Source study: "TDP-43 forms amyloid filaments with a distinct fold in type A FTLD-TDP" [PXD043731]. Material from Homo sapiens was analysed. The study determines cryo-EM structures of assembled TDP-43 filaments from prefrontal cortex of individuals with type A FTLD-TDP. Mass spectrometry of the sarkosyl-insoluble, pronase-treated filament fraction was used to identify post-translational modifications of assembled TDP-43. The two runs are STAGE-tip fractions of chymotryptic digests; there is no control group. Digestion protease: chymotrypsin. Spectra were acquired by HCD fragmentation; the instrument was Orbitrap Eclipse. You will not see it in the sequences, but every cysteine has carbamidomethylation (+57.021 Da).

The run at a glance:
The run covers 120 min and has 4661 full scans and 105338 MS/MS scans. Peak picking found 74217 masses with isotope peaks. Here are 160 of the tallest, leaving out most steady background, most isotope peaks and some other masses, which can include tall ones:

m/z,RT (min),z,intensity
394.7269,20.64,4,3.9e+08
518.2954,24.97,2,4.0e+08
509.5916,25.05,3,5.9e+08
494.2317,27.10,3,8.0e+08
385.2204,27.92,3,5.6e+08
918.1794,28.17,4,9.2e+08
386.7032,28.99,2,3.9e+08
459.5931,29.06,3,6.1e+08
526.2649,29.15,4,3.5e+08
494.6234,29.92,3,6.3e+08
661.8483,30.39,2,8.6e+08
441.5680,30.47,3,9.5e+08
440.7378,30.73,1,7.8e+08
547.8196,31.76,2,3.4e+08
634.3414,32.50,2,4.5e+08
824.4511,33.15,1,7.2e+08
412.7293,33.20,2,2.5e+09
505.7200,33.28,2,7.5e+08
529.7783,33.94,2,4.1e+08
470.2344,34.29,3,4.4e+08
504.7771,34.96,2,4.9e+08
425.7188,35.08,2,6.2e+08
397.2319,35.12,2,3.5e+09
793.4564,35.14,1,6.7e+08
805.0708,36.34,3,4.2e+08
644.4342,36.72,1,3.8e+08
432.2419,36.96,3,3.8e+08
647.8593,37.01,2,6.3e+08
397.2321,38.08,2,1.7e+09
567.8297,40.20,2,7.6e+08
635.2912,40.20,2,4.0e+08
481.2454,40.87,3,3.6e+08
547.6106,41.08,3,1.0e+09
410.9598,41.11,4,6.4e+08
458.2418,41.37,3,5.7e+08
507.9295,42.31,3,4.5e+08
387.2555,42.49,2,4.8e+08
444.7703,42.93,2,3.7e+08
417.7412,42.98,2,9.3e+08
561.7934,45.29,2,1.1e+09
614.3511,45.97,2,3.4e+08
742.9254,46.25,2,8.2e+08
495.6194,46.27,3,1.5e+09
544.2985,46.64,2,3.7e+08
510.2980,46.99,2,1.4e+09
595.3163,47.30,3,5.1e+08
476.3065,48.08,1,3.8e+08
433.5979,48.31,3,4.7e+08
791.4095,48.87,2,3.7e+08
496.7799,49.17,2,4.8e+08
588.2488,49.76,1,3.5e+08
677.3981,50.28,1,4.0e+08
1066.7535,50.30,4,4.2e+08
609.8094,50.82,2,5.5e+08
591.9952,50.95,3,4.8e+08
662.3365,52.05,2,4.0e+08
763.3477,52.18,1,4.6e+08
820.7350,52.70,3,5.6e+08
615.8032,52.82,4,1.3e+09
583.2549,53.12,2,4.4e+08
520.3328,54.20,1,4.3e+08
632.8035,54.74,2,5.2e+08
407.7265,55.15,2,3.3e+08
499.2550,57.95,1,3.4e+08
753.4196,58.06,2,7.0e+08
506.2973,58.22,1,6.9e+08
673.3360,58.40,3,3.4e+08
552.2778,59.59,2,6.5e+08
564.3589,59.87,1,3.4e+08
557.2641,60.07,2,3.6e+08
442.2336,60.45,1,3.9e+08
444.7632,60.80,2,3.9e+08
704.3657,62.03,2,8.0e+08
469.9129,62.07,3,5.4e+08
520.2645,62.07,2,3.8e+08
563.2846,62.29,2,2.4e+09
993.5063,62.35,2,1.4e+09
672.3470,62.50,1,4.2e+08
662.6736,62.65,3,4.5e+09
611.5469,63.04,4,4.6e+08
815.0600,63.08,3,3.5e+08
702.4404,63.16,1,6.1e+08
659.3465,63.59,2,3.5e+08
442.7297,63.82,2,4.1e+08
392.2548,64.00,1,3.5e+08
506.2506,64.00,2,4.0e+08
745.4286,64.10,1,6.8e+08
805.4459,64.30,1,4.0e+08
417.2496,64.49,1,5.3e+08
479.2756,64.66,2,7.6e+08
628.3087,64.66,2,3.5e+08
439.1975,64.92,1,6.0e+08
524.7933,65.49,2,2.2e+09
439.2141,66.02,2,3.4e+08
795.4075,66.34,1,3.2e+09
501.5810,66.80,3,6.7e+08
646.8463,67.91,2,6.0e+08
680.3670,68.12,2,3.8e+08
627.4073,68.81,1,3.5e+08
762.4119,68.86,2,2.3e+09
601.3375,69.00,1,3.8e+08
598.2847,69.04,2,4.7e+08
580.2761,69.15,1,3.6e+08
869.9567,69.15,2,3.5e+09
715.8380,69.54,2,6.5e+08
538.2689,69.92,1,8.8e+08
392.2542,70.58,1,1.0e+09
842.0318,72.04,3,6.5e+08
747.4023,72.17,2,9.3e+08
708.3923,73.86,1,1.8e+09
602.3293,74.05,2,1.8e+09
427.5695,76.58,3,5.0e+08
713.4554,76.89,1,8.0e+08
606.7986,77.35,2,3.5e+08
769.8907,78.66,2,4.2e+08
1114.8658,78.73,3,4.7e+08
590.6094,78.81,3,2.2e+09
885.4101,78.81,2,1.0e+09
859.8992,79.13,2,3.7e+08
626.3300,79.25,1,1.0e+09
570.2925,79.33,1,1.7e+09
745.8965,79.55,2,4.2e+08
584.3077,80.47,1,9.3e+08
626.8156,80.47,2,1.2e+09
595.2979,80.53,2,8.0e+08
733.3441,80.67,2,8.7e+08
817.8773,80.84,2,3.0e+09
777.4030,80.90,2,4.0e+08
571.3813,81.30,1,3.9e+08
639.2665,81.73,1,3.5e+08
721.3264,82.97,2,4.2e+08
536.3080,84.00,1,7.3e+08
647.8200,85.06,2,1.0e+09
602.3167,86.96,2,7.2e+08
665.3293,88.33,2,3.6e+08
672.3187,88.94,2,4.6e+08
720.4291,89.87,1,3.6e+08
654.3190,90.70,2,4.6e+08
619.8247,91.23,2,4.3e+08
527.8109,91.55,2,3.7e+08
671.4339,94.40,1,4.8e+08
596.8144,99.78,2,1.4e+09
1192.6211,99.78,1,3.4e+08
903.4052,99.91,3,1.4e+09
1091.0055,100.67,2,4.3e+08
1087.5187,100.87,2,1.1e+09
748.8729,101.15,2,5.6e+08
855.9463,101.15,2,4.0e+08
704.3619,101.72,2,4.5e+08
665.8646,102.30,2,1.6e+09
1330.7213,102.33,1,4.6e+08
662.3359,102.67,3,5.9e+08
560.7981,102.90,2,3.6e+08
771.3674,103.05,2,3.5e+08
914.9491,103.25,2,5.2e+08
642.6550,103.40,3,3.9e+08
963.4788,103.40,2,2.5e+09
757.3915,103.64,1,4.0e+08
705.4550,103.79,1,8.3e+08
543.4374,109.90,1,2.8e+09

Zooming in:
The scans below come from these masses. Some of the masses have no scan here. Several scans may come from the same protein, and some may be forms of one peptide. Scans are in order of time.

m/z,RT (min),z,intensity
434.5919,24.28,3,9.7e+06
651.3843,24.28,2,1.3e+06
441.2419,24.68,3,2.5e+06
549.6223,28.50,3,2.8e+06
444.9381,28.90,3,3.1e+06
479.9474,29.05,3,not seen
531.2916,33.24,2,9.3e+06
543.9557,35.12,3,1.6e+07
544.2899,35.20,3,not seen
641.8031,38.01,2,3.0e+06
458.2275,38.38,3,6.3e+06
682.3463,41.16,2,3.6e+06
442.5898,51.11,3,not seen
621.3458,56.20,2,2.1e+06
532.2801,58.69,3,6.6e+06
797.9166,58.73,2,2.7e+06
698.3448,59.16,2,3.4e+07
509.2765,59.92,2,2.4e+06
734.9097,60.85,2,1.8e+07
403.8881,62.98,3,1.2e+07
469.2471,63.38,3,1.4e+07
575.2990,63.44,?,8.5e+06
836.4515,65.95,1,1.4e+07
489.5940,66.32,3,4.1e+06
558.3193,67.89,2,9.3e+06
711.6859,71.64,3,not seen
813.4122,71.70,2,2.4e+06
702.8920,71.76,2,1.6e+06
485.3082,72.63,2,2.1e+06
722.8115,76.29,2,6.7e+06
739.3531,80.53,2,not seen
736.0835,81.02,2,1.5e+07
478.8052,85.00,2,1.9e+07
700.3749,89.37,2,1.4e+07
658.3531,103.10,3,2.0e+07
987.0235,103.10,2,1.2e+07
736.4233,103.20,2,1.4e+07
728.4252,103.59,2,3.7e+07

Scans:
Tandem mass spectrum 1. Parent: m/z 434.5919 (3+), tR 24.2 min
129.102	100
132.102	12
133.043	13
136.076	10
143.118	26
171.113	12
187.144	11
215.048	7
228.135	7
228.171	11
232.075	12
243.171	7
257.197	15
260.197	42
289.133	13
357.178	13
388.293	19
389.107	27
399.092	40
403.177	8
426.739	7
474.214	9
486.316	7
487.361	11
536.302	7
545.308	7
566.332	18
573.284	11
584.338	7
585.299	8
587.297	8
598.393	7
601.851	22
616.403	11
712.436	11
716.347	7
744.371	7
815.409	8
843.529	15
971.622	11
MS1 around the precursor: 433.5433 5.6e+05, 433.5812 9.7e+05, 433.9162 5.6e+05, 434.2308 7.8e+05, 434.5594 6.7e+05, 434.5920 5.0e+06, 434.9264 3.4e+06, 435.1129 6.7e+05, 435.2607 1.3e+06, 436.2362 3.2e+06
Identified fragments:
mz,ion
132.102,y1
260.197,y2
388.293,y3
487.361,y4
616.403,y5
843.529,y7
971.622,y8
486.316,y8²⁺
566.332,y9²⁺
601.851,y10²⁺
171.113,b2
573.284,b5
815.409,b7
243.171,y2-NH3
598.393,y5-H2O
143.118,a2
357.178,int. NIE
403.177,int. CKN
474.214,int. ACKN
133.043,Imm-C(cam)
Top candidate: VACKNIEVKKL
Reliability: 99%
Also possible: none close

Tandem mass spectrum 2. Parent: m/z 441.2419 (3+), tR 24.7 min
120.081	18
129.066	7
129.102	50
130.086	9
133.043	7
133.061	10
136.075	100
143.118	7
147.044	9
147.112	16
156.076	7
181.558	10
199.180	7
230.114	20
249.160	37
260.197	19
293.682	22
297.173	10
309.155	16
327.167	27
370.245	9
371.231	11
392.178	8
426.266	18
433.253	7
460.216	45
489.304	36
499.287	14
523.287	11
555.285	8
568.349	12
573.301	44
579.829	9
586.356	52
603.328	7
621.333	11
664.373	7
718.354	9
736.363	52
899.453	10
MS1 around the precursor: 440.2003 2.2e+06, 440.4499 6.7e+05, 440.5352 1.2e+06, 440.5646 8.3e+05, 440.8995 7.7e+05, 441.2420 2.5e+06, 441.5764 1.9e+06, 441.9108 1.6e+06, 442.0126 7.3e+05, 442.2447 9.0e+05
Identified fragments:
mz,ion
147.112,y1
260.197,y2
489.304,y4
586.356,y5
293.682,y5²⁺
523.287,y9²⁺
579.829,y10²⁺
433.253,b3
621.333,b5
736.363,b6
129.102,y1-H2O
130.086,y1-NH3
370.245,y3-H2O
371.231,y3-NH3
568.349,y5-H2O
603.328,b5-H2O
718.354,b6-H2O
249.160,a2
230.114,int. TQ
309.155,int. PTQ-H2O
327.167,int. PTQ
460.216,int. RSTD
136.075,Imm-Y
Top candidate: YIRSTDPTQIK
Reliability: 99%
Also possible: none close

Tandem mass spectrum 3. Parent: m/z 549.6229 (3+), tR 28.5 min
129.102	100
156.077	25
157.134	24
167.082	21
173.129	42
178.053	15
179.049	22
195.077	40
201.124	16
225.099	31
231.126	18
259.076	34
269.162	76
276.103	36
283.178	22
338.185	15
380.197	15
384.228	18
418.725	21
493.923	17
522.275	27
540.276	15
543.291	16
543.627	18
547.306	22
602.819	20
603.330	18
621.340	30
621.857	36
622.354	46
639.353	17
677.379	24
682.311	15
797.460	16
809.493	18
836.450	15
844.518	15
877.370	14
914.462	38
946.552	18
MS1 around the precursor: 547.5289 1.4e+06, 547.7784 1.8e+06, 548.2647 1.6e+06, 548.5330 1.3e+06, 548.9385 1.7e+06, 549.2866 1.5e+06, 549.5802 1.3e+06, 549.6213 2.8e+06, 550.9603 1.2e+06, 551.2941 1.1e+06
Identified fragments:
mz,ion
269.162,y2
809.493,y7
946.552,y8
621.857,y11²⁺
276.103,b2
259.076,b2-NH3
877.370,b8-NH3
543.291,precursor-H2O³⁺
543.627,precursor-H2O³⁺ M+1
622.354,y11²⁺ M+1
Top candidate: QM[+15.9949]QPAQHGEIIKHL via the M+1 peak
Reliability: 90%
Also possible: none close

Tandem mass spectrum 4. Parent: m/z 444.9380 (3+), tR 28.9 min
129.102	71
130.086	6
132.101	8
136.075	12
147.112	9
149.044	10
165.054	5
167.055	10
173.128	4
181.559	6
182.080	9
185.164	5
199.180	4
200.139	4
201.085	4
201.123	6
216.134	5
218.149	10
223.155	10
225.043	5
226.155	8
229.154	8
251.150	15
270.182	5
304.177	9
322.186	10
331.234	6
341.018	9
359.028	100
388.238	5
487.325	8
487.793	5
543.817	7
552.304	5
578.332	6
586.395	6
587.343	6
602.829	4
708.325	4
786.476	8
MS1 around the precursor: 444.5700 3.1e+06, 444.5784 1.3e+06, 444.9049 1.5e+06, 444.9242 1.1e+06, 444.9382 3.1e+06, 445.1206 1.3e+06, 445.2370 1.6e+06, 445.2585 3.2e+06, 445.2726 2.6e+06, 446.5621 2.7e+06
Identified fragments:
mz,ion
147.112,y1
218.149,y2
331.234,y3
487.325,y5
586.395,y6
786.476,y8
251.150,b2
322.186,b3
129.102,y1-H2O
130.086,y1-NH3
200.139,y2-H2O
201.123,y2-NH3
304.177,b3-H2O
223.155,a2
270.182,int. GVI
Top candidate: HLAPKAEVGVIAK
Reliability: 99%
Also possible: none close

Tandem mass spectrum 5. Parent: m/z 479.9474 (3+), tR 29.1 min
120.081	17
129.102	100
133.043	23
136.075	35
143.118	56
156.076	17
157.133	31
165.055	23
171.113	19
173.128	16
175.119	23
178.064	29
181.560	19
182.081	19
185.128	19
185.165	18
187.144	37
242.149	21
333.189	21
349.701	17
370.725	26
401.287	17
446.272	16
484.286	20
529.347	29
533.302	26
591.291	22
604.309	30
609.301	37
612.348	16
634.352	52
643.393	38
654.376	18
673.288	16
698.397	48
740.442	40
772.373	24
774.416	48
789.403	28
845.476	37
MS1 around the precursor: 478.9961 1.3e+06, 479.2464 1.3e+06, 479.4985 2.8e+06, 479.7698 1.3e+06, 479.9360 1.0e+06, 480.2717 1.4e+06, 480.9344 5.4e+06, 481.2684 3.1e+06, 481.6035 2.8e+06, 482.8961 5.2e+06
Identified fragments:
mz,ion
175.119,y1
401.287,y3
529.347,y4
643.393,y5
740.442,y6
370.725,y6²⁺
698.397,b6
349.701,b6²⁺
Top candidate: QRGLKDPNQLIR
Reliability: 90%
Also possible: none close

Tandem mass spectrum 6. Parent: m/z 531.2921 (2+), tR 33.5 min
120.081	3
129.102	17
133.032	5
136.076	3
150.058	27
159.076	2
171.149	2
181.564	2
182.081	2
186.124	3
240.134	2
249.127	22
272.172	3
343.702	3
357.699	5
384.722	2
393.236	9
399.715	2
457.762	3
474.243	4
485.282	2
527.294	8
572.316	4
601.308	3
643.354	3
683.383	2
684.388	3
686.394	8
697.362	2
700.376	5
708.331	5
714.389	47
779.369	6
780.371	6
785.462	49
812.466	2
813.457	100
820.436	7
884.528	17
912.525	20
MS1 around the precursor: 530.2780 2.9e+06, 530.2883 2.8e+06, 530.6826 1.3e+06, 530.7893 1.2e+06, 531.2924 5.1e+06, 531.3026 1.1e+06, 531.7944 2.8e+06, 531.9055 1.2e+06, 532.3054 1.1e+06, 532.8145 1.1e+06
Identified fragments:
mz,ion
150.058,y1
249.127,y2
820.436,y8
485.282,b4
572.316,b5
643.354,b6
714.389,b7
357.699,b7²⁺
813.457,b8
912.525,b9
697.362,b7-NH3
686.394,a7
785.462,a8
884.528,a9
159.076,int. SA
Top candidate: LQSRSAAVVM
Reliability: 99%
Also possible: none close

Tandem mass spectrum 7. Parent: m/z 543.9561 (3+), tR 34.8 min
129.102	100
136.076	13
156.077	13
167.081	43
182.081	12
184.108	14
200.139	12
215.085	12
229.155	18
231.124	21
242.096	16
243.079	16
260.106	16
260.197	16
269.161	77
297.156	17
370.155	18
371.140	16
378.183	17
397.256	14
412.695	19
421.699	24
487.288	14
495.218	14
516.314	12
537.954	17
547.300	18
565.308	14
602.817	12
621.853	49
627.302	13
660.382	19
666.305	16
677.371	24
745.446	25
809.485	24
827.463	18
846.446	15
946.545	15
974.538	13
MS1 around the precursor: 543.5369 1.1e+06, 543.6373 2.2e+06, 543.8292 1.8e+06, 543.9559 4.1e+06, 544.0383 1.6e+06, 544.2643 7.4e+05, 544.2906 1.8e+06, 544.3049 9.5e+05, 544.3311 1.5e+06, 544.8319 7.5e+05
Identified fragments:
mz,ion
269.161,y2
397.256,y3
809.485,y7
946.545,y8
621.853,y11²⁺
260.106,b2
677.371,y12-NH3²⁺
242.096,b2-H2O
243.079,b2-NH3
370.155,b3-H2O
371.140,b3-NH3
666.305,b6-H2O
495.218,b9-H2O²⁺
537.954,precursor-H2O³⁺
297.156,int. QPA
Top candidate: QMQPAQHGEIIKHL
Reliability: 90%
Also possible: none close

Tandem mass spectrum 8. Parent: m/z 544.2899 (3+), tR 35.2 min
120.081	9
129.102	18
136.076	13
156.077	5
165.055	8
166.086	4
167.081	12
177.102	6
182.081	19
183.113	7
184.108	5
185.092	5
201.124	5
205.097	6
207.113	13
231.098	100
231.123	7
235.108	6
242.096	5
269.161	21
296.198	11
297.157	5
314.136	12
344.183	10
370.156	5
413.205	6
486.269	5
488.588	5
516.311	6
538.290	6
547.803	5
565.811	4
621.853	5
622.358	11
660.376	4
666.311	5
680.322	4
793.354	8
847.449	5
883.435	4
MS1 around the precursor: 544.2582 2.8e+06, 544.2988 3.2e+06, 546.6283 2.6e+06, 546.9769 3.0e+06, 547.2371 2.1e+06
Identified fragments:
mz,ion
269.161,y2
621.853,y11²⁺
242.096,b2-H2O
370.156,b3-H2O
666.311,b6-H2O
538.290,precursor-NH3³⁺
622.358,y11²⁺ M+1
Top candidate: QMQPAQHGEIIKHL via the M+1 peak
Reliability: 60%
Also possible: none close

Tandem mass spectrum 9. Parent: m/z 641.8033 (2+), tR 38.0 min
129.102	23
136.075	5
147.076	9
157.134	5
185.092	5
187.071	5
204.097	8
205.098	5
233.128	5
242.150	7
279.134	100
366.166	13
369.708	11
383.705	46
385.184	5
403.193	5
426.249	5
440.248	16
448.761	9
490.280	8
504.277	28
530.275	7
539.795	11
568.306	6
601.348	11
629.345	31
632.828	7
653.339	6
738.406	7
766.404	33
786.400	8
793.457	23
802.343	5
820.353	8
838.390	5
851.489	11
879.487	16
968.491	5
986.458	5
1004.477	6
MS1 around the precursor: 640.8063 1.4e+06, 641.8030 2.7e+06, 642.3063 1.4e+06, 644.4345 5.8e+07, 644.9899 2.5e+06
Identified fragments:
mz,ion
279.134,y2
366.166,y3
786.400,b8
1004.477,b10
385.184,b8-NH3²⁺
986.458,b10-H2O
157.134,a2
136.075,Imm-Y
Top candidate: AIKEAASDMSPY
Reliability: 90%
Also possible: none close

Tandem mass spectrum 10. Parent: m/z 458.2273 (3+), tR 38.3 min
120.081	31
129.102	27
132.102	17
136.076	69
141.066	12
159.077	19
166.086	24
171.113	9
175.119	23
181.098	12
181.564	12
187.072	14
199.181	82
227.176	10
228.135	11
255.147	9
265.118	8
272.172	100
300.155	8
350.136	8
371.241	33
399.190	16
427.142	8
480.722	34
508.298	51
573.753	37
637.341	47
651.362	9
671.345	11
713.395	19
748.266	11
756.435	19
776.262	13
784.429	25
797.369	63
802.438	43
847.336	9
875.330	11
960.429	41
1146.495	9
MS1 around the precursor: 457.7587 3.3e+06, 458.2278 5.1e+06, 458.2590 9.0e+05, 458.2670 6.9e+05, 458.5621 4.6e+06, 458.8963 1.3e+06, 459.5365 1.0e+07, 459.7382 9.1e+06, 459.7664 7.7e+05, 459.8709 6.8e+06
Identified fragments:
mz,ion
175.119,y1
272.172,y2
371.241,y3
508.298,y4
637.341,y5
797.369,y6
399.190,y6²⁺
960.429,y7
480.722,y7²⁺
1146.495,y9
573.753,y9²⁺
227.176,b2
255.147,y2-NH3
199.181,a2
159.077,int. GE-CO
171.113,int. IG
187.072,int. GE
300.155,int. IGE
350.136,int. GEY
427.142,int. CEH
136.076,Imm-Y
Top candidate: LIGEYCEHVPR
Reliability: 99%
Also possible: none close

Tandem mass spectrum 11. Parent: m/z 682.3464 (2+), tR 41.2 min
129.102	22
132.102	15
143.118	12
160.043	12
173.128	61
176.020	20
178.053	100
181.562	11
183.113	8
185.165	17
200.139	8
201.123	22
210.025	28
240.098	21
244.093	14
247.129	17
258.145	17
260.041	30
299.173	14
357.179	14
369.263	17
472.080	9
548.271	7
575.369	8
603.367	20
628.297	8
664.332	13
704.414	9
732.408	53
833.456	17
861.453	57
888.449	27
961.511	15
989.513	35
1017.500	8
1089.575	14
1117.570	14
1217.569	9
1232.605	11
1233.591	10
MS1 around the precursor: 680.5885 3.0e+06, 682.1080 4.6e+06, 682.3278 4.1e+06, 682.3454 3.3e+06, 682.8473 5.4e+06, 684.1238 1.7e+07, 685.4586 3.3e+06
Identified fragments:
mz,ion
132.102,y1
247.129,y2
369.263,b3
603.367,b5
732.408,b6
861.453,b7
989.513,b8
1117.570,b9
1232.605,b10
357.179,y3-H2O
1233.591,y10-NH3
185.165,a2
575.369,a5
704.414,a6
833.456,a7
961.511,a8
1089.575,a9
Top candidate: LVRYAEEQQDL
Reliability: 99%
Also possible: none close

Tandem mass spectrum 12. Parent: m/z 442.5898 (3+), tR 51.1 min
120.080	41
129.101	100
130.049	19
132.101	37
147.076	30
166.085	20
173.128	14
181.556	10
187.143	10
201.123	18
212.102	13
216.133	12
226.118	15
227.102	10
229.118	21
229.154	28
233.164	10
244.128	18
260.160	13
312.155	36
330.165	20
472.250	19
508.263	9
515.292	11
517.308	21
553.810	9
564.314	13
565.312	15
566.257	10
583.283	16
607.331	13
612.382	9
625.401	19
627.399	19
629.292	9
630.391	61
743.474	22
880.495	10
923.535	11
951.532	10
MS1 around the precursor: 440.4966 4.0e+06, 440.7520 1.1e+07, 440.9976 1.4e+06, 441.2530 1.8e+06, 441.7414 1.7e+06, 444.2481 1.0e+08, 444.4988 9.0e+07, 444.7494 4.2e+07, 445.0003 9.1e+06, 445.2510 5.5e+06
Identified fragments:
mz,ion
132.101,y1
517.308,y5
630.391,y6
743.474,y7
244.128,b2
583.283,b5
612.382,y6-H2O
226.118,b2-H2O
227.102,b2-NH3
566.257,b5-NH3
216.133,a2
Top candidate: KDPNQLIRASAL
Reliability: 90%
Also possible: none close

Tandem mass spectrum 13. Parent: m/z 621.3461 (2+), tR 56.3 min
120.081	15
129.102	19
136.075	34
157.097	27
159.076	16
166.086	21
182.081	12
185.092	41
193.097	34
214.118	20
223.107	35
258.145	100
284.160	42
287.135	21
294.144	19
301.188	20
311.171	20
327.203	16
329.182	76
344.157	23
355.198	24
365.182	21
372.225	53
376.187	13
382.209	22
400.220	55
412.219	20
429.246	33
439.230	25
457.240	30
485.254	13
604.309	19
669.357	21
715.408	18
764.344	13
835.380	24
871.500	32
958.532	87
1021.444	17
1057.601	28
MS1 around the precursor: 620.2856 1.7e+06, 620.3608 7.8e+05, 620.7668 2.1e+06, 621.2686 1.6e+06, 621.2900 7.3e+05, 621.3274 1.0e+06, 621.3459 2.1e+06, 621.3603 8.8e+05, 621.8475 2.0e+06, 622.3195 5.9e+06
Identified fragments:
mz,ion
715.408,y6
871.500,y8
958.532,y9
1057.601,y10
185.092,b2
284.160,b3
157.097,a2
214.118,int. GVG
Top candidate: SPVSGVGRQELL
Reliability: 90%
Also possible: none close

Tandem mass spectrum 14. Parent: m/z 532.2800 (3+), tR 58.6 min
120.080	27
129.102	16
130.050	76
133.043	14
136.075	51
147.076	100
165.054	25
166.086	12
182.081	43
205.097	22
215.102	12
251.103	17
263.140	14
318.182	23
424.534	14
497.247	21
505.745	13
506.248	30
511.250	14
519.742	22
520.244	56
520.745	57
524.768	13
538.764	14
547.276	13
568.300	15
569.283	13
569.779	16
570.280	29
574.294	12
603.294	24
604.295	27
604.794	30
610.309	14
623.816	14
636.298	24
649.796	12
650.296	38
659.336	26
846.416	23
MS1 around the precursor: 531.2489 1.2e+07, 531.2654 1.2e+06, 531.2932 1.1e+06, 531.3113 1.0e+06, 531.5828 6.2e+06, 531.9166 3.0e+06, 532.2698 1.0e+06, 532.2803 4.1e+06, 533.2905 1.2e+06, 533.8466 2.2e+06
Identified fragments:
mz,ion
147.076,y1
603.294,b5
846.416,b7
497.247,b8²⁺
130.050,y1-NH3
659.336,b12-H2O²⁺
318.182,int. FVA
120.080,Imm-F
Top candidate: IRSMDKDFVAATIQ
Reliability: 90%
Also possible: none close

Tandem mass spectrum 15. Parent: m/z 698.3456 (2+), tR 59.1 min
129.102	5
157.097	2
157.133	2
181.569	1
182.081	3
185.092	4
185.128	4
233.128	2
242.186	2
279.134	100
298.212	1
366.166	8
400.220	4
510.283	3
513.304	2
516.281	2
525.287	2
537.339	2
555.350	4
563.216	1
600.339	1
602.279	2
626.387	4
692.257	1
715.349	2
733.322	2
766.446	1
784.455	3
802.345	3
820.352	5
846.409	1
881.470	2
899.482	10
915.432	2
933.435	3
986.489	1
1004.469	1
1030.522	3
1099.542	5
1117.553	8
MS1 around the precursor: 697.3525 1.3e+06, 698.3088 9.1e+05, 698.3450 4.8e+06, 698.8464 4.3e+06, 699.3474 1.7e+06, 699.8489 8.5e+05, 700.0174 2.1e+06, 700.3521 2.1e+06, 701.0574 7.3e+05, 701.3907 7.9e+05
Compared with scan 9, the neutral mass is about 113.08 Da heavier. Recurring here: scan 9's y2 and y3. Moved by the same mass: that scan's b8 to 899.482 (b9 here), b10 to 1117.553 (b11 here).
Identified fragments:
mz,ion
182.081,y1
279.134,y2
366.166,y3
185.128,b2
298.212,b3
555.350,b5
626.387,b6
784.455,b8
899.482,b9
1030.522,b10
1117.553,b11
537.339,b5-H2O
766.446,b8-H2O
881.470,b9-H2O
1099.542,b11-H2O
157.133,a2
157.097,int. SP-CO
185.092,int. SP
242.186,int. IK
400.220,int. KEAA
Top candidate: LAIKEAASDMSPY
Reliability: 99%
Also possible: none close

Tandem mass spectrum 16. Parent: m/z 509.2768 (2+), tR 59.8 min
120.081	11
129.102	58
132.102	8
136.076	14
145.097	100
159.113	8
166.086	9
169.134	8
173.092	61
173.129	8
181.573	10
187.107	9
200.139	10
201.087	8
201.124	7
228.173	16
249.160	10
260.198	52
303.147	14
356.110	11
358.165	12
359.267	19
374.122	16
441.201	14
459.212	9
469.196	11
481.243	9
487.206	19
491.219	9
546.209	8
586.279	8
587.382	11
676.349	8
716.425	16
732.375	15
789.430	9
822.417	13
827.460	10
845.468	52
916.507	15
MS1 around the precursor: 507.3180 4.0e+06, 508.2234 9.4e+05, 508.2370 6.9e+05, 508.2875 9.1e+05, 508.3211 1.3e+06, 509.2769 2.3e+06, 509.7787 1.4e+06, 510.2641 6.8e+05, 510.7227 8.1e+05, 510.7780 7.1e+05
Identified fragments:
mz,ion
132.102,y1
260.198,y2
359.267,y3
587.382,y5
716.425,y6
845.468,y7
916.507,y8
173.092,b2
546.209,b5
827.460,y7-H2O
145.097,a2
201.087,int. AE
228.173,int. VK
356.110,int. EED-H2O
358.165,int. EDI
374.122,int. EED
487.206,int. EEDI
Top candidate: TAEEDIVKL
Reliability: 99%
Also possible: none close

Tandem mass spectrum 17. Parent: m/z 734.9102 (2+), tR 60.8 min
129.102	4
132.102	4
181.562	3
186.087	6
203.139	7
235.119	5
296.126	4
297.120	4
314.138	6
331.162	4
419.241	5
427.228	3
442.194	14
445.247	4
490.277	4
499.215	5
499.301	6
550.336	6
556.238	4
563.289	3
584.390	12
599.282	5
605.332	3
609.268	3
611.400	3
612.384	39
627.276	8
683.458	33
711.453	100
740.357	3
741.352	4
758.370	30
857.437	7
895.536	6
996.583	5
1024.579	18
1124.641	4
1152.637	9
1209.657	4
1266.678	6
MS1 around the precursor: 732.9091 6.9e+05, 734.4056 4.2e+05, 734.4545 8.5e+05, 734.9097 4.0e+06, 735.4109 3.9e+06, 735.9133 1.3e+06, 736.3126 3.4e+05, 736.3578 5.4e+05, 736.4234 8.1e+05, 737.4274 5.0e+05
Identified fragments:
mz,ion
132.102,y1
203.139,y2
758.370,y8
857.437,y9
499.301,b4
612.384,b5
711.453,b6
895.536,b8
1024.579,b9
1152.637,b10
1209.657,b11
605.332,b11²⁺
1266.678,b12
740.357,y8-H2O
584.390,a5
683.458,a6
996.583,a9
1124.641,a10
186.087,int. QG
442.194,int. PSEQ
499.215,int. PSEQG
556.238,int. PSEQGG
Top candidate: TRQLIVPSEQGGAL
Reliability: 99%
Also possible: none close

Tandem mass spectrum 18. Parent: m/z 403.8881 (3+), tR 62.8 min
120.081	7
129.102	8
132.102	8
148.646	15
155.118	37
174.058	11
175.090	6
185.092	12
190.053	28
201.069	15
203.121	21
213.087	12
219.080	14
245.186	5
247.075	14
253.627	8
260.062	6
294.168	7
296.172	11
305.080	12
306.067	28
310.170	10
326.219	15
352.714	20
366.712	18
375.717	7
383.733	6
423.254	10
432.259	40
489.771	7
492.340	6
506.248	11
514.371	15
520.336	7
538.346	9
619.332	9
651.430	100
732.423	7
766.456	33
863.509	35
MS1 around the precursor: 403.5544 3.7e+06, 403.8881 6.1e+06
Identified fragments:
mz,ion
132.102,y1
245.186,y2
514.371,y4
651.430,y5
326.219,y5²⁺
766.456,y6
383.733,y6²⁺
863.509,y7
432.259,y7²⁺
489.771,y8²⁺
423.254,y7-H2O²⁺
203.121,a2
185.092,int. DP-CO
213.087,int. DP
219.080,int. MD-CO
247.075,int. MD
294.168,int. HR
506.248,int. PDHR
520.336,int. HRLL
619.332,int. PDHRL
Top candidate: VMDPDHRLLL via the M+1 peak
Reliability: 99%
Also possible: none close

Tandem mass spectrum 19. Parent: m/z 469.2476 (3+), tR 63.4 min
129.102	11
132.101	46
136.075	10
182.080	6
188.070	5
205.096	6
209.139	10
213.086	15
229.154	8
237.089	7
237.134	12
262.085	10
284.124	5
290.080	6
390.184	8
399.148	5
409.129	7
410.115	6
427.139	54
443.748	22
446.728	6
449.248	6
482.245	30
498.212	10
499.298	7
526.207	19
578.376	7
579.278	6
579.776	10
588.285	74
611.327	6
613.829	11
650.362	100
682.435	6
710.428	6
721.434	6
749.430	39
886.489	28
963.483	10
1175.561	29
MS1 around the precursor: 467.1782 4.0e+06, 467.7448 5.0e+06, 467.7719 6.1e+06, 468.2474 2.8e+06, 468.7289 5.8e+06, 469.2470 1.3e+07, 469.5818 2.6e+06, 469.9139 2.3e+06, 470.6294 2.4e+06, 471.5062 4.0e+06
Identified fragments:
mz,ion
132.101,y1
290.080,b2
427.139,b3
526.207,b4
390.184,b6²⁺
446.728,b7²⁺
963.483,b8
482.245,b8²⁺
1175.561,b10
588.285,b10²⁺
409.129,b3-H2O
579.278,b10-H2O²⁺
579.776,b10-NH3²⁺
262.085,a2
399.148,a3
498.212,a4
209.139,int. HV-CO
213.086,int. PD
237.134,int. HV
284.124,int. APD
650.362,int. PRIAPD
Top candidate: CEHVPRIAPDVL
Reliability: 99%
Also possible: none close

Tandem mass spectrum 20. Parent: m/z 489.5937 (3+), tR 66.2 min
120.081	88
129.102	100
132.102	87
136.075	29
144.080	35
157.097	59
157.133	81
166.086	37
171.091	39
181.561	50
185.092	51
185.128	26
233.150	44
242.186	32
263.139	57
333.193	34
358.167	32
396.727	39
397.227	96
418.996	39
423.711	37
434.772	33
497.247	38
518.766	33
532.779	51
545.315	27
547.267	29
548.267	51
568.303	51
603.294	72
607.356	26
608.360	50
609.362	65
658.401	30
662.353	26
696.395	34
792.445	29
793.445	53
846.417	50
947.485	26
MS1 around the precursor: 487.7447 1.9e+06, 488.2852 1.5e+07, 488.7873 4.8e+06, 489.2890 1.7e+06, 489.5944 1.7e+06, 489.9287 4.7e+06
Relative to scan 14, the neutral mass is about 128.06 Da lighter. The peaks in common include scan 14's b5, b7 and b8²⁺.
Identified fragments:
mz,ion
132.102,y1
233.150,y2
603.294,b5
846.417,b7
423.711,b7²⁺
497.247,b8²⁺
547.267,y10-NH3²⁺
120.081,Imm-F
Top candidate: IRSMDKDFVAATI
Reliability: 90%
Also possible: none close

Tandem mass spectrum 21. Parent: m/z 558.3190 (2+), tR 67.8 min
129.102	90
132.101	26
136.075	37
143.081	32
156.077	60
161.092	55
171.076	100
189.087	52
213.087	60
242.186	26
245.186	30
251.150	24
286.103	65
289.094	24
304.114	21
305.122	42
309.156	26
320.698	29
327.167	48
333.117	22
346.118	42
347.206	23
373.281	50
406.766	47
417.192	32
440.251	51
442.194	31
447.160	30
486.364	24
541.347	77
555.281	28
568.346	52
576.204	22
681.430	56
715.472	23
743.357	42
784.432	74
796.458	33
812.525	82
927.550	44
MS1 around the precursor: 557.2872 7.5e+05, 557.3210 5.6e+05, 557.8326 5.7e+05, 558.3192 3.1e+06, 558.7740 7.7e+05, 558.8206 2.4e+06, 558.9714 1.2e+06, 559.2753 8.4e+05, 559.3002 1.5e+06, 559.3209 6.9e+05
Identified fragments:
mz,ion
132.101,y1
245.186,y2
373.281,y3
486.364,y4
715.472,y6
812.525,y7
406.766,y7²⁺
927.550,y8
189.087,b2
304.114,b3
743.357,b7
171.076,b2-H2O
286.103,b3-H2O
161.092,a2
309.156,int. PTQ-H2O
327.167,int. PTQ
440.251,int. PTQI
442.194,int. DPTQ
568.346,int. PTQIK
681.430,int. PTQIKI
Top candidate: STDPTQIKIL
Reliability: 99%
Also possible: none close

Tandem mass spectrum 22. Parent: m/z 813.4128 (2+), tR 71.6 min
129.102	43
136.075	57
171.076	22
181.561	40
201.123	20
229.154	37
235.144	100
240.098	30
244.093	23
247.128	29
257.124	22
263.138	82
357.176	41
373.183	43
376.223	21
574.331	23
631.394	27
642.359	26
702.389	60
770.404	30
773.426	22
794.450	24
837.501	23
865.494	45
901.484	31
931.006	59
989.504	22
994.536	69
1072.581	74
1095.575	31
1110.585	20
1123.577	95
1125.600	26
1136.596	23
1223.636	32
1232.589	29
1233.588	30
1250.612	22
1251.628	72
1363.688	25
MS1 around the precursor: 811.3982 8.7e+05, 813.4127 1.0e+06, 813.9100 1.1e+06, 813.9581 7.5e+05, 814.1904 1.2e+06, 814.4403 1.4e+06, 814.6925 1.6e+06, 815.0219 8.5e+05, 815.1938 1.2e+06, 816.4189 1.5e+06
Relative to scan 11, the neutral mass is about 262.13 Da heavier. The peaks in common include scan 11's y2. Shifted by that mass: that scan's b3 to 631.394 (b5 here), b5 to 865.494 (b7 here), b6 to 994.536 (b8 here), b7 to 1123.577 (b9 here), b8 to 1251.628 (b10 here).
Identified fragments:
mz,ion
247.128,y2
1250.612,y10
1363.688,y11
263.138,b2
376.223,b3
631.394,b5
794.450,b6
865.494,b7
994.536,b8
1123.577,b9
1251.628,b10
357.176,y3-H2O
1232.589,y10-H2O
1233.588,y10-NH3
235.144,a2
837.501,a7
1223.636,a10
244.093,int. QD
257.124,int. QQ
136.075,Imm-Y
Top candidate: VYLVRYAEEQQDL
Reliability: 99%
Also possible: none close

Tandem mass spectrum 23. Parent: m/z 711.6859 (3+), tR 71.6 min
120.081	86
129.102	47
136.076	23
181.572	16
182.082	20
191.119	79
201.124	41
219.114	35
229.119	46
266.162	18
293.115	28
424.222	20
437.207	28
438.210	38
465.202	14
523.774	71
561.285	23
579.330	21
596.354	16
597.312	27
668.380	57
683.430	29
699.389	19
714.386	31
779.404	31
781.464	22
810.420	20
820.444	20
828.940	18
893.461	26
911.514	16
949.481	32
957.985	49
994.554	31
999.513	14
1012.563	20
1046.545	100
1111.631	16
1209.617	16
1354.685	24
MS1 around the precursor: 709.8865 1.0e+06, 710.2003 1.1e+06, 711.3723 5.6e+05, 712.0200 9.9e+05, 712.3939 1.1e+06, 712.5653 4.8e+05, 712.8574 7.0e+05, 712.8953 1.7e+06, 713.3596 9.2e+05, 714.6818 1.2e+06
Identified fragments:
mz,ion
182.082,y1
424.222,y3
561.285,y4
699.389,y11²⁺
779.404,y12²⁺
828.940,y13²⁺
893.461,y14²⁺
957.985,y15²⁺
219.114,b2
191.119,a2
120.081,Imm-F
136.076,Imm-Y
Top candidate: AFEEVCPERIDLIHKNY
Reliability: 99%
Also possible: none close

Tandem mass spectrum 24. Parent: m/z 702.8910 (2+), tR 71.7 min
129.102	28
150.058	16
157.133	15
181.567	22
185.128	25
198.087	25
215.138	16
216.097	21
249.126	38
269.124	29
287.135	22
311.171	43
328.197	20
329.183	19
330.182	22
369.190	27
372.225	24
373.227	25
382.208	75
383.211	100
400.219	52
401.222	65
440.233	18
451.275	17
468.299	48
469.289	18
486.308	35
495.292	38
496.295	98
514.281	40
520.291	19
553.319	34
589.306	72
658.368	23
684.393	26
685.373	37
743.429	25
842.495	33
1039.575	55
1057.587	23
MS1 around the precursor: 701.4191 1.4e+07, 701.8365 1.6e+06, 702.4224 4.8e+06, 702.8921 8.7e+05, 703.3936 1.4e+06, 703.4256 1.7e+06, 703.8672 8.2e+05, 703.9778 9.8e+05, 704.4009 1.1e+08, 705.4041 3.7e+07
Identified fragments:
mz,ion
150.058,y1
249.126,y2
553.319,y11²⁺
185.128,b2
743.429,b7
842.495,b8
1057.587,b11
330.182,y3-H2O
1039.575,b11-H2O
520.291,b11-H2O²⁺
157.133,a2
198.087,int. AGS-H2O
216.097,int. AGS
Top candidate: LADKTTLVAGSVVM
Reliability: 99%
Also possible: none close

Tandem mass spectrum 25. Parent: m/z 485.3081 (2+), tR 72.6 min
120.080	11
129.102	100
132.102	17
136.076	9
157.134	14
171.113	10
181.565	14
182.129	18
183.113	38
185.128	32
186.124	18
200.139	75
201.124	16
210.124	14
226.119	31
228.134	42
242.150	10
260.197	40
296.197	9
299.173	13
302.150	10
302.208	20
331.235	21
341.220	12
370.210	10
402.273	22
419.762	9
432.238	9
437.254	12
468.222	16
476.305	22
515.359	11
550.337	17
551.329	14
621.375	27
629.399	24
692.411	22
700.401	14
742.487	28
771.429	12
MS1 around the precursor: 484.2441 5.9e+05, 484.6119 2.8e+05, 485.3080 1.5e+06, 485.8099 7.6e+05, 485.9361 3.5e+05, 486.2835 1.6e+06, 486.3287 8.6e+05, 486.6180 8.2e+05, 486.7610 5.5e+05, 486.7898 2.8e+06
Identified fragments:
mz,ion
132.102,y1
260.197,y2
331.235,y3
402.273,y4
515.359,y5
629.399,y6
742.487,y7
228.134,b2
341.220,b3
419.762,b8²⁺
210.124,b2-H2O
437.254,b4-H2O
550.337,b5-H2O
621.375,b6-H2O
692.411,b7-H2O
200.139,a2
476.305,precursor-H2O²⁺
157.134,int. LA-CO
185.128,int. LA
299.173,int. NLA
370.210,int. NLAA
Top candidate: QVINLAAKL
Reliability: 99%
Also possible: none close

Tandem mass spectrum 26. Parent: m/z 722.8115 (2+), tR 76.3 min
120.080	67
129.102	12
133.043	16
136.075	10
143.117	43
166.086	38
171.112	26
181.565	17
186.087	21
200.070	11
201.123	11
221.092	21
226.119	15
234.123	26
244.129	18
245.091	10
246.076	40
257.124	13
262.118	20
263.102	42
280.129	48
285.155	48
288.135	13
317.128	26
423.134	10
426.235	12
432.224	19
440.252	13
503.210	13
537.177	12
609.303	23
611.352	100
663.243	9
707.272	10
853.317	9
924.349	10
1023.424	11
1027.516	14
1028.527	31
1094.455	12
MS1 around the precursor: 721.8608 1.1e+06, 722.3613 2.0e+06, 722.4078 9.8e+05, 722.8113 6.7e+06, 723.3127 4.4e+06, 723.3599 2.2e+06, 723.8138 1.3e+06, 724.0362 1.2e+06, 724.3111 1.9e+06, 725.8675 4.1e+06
Identified fragments:
mz,ion
166.086,y1
280.129,y2
171.112,b2
285.155,b3
432.224,b4
1023.424,b9
1094.455,b10
262.118,y2-H2O
263.102,y2-NH3
143.117,a2
257.124,int. AAN
423.134,int. FCD
537.177,int. NFCD
120.080,Imm-F
133.043,Imm-C(cam)
Top candidate: GINFCDSTQAANF
Reliability: 99%
Also possible: none close

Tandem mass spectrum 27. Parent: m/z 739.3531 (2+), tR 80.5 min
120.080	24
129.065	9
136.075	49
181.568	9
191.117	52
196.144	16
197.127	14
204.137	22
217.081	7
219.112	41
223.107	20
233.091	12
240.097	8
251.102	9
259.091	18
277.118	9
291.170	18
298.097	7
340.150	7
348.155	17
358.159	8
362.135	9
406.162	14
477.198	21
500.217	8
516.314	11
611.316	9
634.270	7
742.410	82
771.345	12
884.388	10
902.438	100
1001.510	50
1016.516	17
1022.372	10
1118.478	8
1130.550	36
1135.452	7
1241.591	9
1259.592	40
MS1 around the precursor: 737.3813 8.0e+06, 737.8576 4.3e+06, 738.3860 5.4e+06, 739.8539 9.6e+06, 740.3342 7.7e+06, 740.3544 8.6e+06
Identified fragments:
mz,ion
516.314,y4
742.410,y6
902.438,y7
1001.510,y8
1130.550,y9
1259.592,y10
219.112,b2
348.155,b3
477.198,b4
1241.591,y10-H2O
191.117,a2
259.091,int. EE
277.118,int. FE
340.150,int. EEV-H2O
358.159,int. EEV
406.162,int. FEE
611.316,int. PERID
120.080,Imm-F
Top candidate: AFEEVCPERIDL
Reliability: 99%
Also possible: none close

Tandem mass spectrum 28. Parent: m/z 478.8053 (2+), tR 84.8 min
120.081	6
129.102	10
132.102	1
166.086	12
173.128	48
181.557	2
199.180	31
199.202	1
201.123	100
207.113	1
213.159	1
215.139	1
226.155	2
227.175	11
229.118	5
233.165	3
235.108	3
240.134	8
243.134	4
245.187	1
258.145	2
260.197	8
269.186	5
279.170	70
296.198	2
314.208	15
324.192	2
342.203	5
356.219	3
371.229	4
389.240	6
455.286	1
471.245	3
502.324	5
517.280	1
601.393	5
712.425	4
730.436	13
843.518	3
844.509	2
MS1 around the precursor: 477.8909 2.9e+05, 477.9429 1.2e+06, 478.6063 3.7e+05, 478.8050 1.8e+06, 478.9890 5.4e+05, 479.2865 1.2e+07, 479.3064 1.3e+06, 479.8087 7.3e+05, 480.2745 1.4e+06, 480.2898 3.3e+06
Identified fragments:
mz,ion
132.102,y1
260.197,y2
389.240,y3
502.324,y4
601.393,y5
730.436,y6
843.518,y7
227.175,b2
356.219,b3
455.286,b4
371.229,y3-H2O
712.425,y6-H2O
199.180,a2
324.192,int. IEV-H2O
342.203,int. IEV
471.245,int. EVIE
Top candidate: LIEVIEKL
Reliability: 98%
Also possible: none close

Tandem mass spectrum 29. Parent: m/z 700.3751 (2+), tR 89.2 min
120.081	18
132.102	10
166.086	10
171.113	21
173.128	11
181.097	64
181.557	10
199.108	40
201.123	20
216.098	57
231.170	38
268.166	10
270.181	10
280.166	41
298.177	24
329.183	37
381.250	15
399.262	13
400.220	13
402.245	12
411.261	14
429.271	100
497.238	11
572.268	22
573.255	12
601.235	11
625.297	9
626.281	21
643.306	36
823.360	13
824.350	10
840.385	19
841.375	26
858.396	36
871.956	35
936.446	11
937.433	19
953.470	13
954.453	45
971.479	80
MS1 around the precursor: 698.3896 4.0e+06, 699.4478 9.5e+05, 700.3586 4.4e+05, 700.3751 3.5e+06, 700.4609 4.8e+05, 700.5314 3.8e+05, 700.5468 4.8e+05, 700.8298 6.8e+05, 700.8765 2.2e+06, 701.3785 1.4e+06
Identified fragments:
mz,ion
132.102,y1
231.170,y2
429.271,y4
216.098,b2
329.183,b3
400.220,b4
643.306,b6
858.396,b8
971.479,b9
411.261,y4-H2O
497.238,b5-NH3
625.297,b6-H2O
626.281,b6-NH3
840.385,b8-H2O
841.375,b8-NH3
953.470,b9-H2O
954.453,b9-NH3
171.113,int. PT-CO
173.128,int. TV-CO
181.097,int. PT-H2O
199.108,int. PT
201.123,int. TV
280.166,int. PTV-H2O
298.177,int. PTV
Top candidate: TNLANETNIPTVL
Reliability: 99%
Also possible: none close

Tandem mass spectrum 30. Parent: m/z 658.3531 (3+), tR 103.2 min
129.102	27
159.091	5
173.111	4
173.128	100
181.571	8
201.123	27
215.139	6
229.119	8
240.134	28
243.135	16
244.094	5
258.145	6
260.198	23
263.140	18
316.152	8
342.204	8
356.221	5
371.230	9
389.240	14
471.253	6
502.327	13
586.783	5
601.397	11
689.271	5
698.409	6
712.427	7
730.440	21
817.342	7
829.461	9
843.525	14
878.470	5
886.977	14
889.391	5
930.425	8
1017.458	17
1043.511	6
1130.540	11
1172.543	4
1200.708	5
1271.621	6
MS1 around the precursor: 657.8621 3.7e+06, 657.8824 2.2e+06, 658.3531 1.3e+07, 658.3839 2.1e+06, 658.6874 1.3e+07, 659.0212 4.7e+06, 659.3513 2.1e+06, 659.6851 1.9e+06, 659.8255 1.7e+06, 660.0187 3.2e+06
Against scan 28, this peptide measures about 1016.44 Da heavier. The peaks in common include that scan's y2, y3, y4, y5, y6 and y7.
Identified fragments:
mz,ion
260.198,y2
389.240,y3
502.327,y4
601.397,y5
730.440,y6
843.525,y7
829.461,y14²⁺
886.977,y15²⁺
201.123,b2
316.152,b3
889.391,b8
1017.458,b9
1130.540,b10
371.230,y3-H2O
712.427,y6-H2O
878.470,y15-NH3²⁺
173.128,a2
215.139,int. IE-CO
229.119,int. LD
240.134,int. EK-H2O
243.135,int. IE
244.094,int. DQ
258.145,int. EK
342.204,int. IEV
356.221,int. LIE
Top candidate: SLDSDQKDQLIEVIEKL
Reliability: 99%
Also possible: none close

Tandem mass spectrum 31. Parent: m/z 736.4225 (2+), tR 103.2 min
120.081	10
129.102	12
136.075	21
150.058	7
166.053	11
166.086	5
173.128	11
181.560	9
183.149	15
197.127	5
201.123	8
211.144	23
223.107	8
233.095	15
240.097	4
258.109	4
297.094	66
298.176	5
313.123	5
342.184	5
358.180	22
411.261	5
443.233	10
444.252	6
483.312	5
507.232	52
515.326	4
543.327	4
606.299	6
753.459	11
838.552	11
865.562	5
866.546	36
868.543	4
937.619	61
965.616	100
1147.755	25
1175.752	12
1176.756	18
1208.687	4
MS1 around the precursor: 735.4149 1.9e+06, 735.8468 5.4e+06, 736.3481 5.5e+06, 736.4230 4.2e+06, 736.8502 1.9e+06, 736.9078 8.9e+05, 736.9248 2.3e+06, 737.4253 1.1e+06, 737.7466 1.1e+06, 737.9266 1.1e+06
Identified fragments:
mz,ion
150.058,y1
297.094,y2
507.232,y4
606.299,y5
444.252,b4
543.327,b5
753.459,b7
866.546,b8
965.616,b9
483.312,b9²⁺
1175.752,b11
233.095,y2-CH4SO
443.233,y4-CH4SO
838.552,a8
937.619,a9
1147.755,a11
173.128,int. SI-CO
183.149,int. PI-CO
197.127,int. VP
201.123,int. SI
211.144,int. PI
358.180,int. PIM[+15.9949]
Top candidate: SSIRVPIIVPIM[+15.9949]M
Reliability: 60%
Also possible: SSIRVPIIVPIMM[+15.9949] 40%
Too few site-determining ions to place the modification firmly.

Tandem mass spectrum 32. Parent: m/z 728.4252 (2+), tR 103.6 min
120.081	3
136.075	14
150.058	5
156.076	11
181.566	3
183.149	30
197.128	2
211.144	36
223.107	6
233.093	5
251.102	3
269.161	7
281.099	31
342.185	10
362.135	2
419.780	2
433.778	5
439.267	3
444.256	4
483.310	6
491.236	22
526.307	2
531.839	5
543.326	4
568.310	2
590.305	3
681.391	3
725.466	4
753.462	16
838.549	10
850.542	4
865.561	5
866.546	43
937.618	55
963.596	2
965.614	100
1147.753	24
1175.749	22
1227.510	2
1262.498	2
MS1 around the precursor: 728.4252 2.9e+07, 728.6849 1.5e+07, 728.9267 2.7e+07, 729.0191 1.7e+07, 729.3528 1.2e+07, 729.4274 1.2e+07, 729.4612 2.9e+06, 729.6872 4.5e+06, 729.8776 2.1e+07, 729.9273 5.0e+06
Identified fragments:
mz,ion
150.058,y1
281.099,y2
491.236,y4
590.305,y5
444.256,b4
543.326,b5
753.462,b7
866.546,b8
433.778,b8²⁺
965.614,b9
483.310,b9²⁺
531.839,b10²⁺
1175.749,b11
725.466,a7
838.549,a8
937.618,a9
1147.753,a11
183.149,int. PI-CO
197.128,int. VP
211.144,int. PI
342.185,int. PIM
Top candidate: SSIRVPIIVPIMM
Reliability: 99%
Also possible: none close

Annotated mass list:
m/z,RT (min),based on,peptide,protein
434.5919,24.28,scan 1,VACKNIEVKKL,AP3B2
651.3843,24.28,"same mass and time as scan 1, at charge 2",VACKNIEVKKL,AP3B2
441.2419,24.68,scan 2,YIRSTDPTQIK,AP3B2
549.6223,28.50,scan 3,QM[+15.9949]QPAQHGEIIKHL via the M+1 peak,AP3B2
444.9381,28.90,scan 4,HLAPKAEVGVIAK,AP3B2
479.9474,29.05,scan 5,QRGLKDPNQLIR,AP3B2
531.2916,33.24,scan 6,LQSRSAAVVM,AP3B2
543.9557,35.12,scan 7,QMQPAQHGEIIKHL,AP3B2
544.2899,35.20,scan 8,QMQPAQHGEIIKHL via the M+1 peak (uncertain),"AP3B2, if the peptide is right"
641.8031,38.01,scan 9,AIKEAASDMSPY,AP3B2
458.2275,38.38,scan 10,LIGEYCEHVPR,AP3B2
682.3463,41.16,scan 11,LVRYAEEQQDL,AP3B2 (or a close relative)
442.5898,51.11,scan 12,KDPNQLIRASAL,AP3B2 (or a close relative)
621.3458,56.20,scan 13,SPVSGVGRQELL,AP3B2
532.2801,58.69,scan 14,IRSMDKDFVAATIQ,AP3B2
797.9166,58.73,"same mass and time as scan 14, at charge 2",IRSMDKDFVAATIQ,AP3B2
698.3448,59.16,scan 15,LAIKEAASDMSPY,AP3B2
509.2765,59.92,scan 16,TAEEDIVKL,AP3B2
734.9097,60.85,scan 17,TRQLIVPSEQGGAL,AP3B2
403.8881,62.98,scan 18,VMDPDHRLLL via the M+1 peak,AP3B2
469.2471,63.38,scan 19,CEHVPRIAPDVL,AP3B2
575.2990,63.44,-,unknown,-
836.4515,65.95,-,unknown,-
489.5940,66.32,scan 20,IRSMDKDFVAATI,AP3B2
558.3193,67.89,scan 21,STDPTQIKIL,AP3B2
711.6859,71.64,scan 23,AFEEVCPERIDLIHKNY,AP3B2
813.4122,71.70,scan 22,VYLVRYAEEQQDL,AP3B2 (or a close relative)
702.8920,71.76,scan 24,LADKTTLVAGSVVM,AP3B2
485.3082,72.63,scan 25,QVINLAAKL,AP3B2
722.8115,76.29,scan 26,GINFCDSTQAANF,AP3B2
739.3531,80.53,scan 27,AFEEVCPERIDL,AP3B2
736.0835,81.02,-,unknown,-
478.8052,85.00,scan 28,LIEVIEKL,AP3B2 (or a close relative)
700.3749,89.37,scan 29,TNLANETNIPTVL,AP3B2
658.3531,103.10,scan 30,SLDSDQKDQLIEVIEKL,AP3B2
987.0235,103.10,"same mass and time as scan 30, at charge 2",SLDSDQKDQLIEVIEKL,AP3B2
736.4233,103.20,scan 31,SSIRVPIIVPIM[+15.9949]M (site uncertain),AP3B2 (or a close relative)
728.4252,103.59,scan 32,SSIRVPIIVPIMM,AP3B2 (or a close relative)

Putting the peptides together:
- Scans 1, 2, 3, 4, 5, 6, 7, 9, 10, 11, 12, 13, 14, 15, 16, 17, 18, 19, 20, 21, 22, 23, 24, 25, 26, 27, 28, 29, 30, 31 and 32: 29 peptides of AP-3 complex subunit beta-2 (AP3B2, Q13367). These scans cover residues 82-92, 95-107, 116-131, 135-160, 174-221, 297-306, 313-322, 330-342, 381-393, 399-411, 418-431, 475-488, 507-523, 531-548, 582-595, 852-863 and 939-951 of its 1082 residues. 5 of the peptides could also come from a close relative. Scan 8 may belong here too.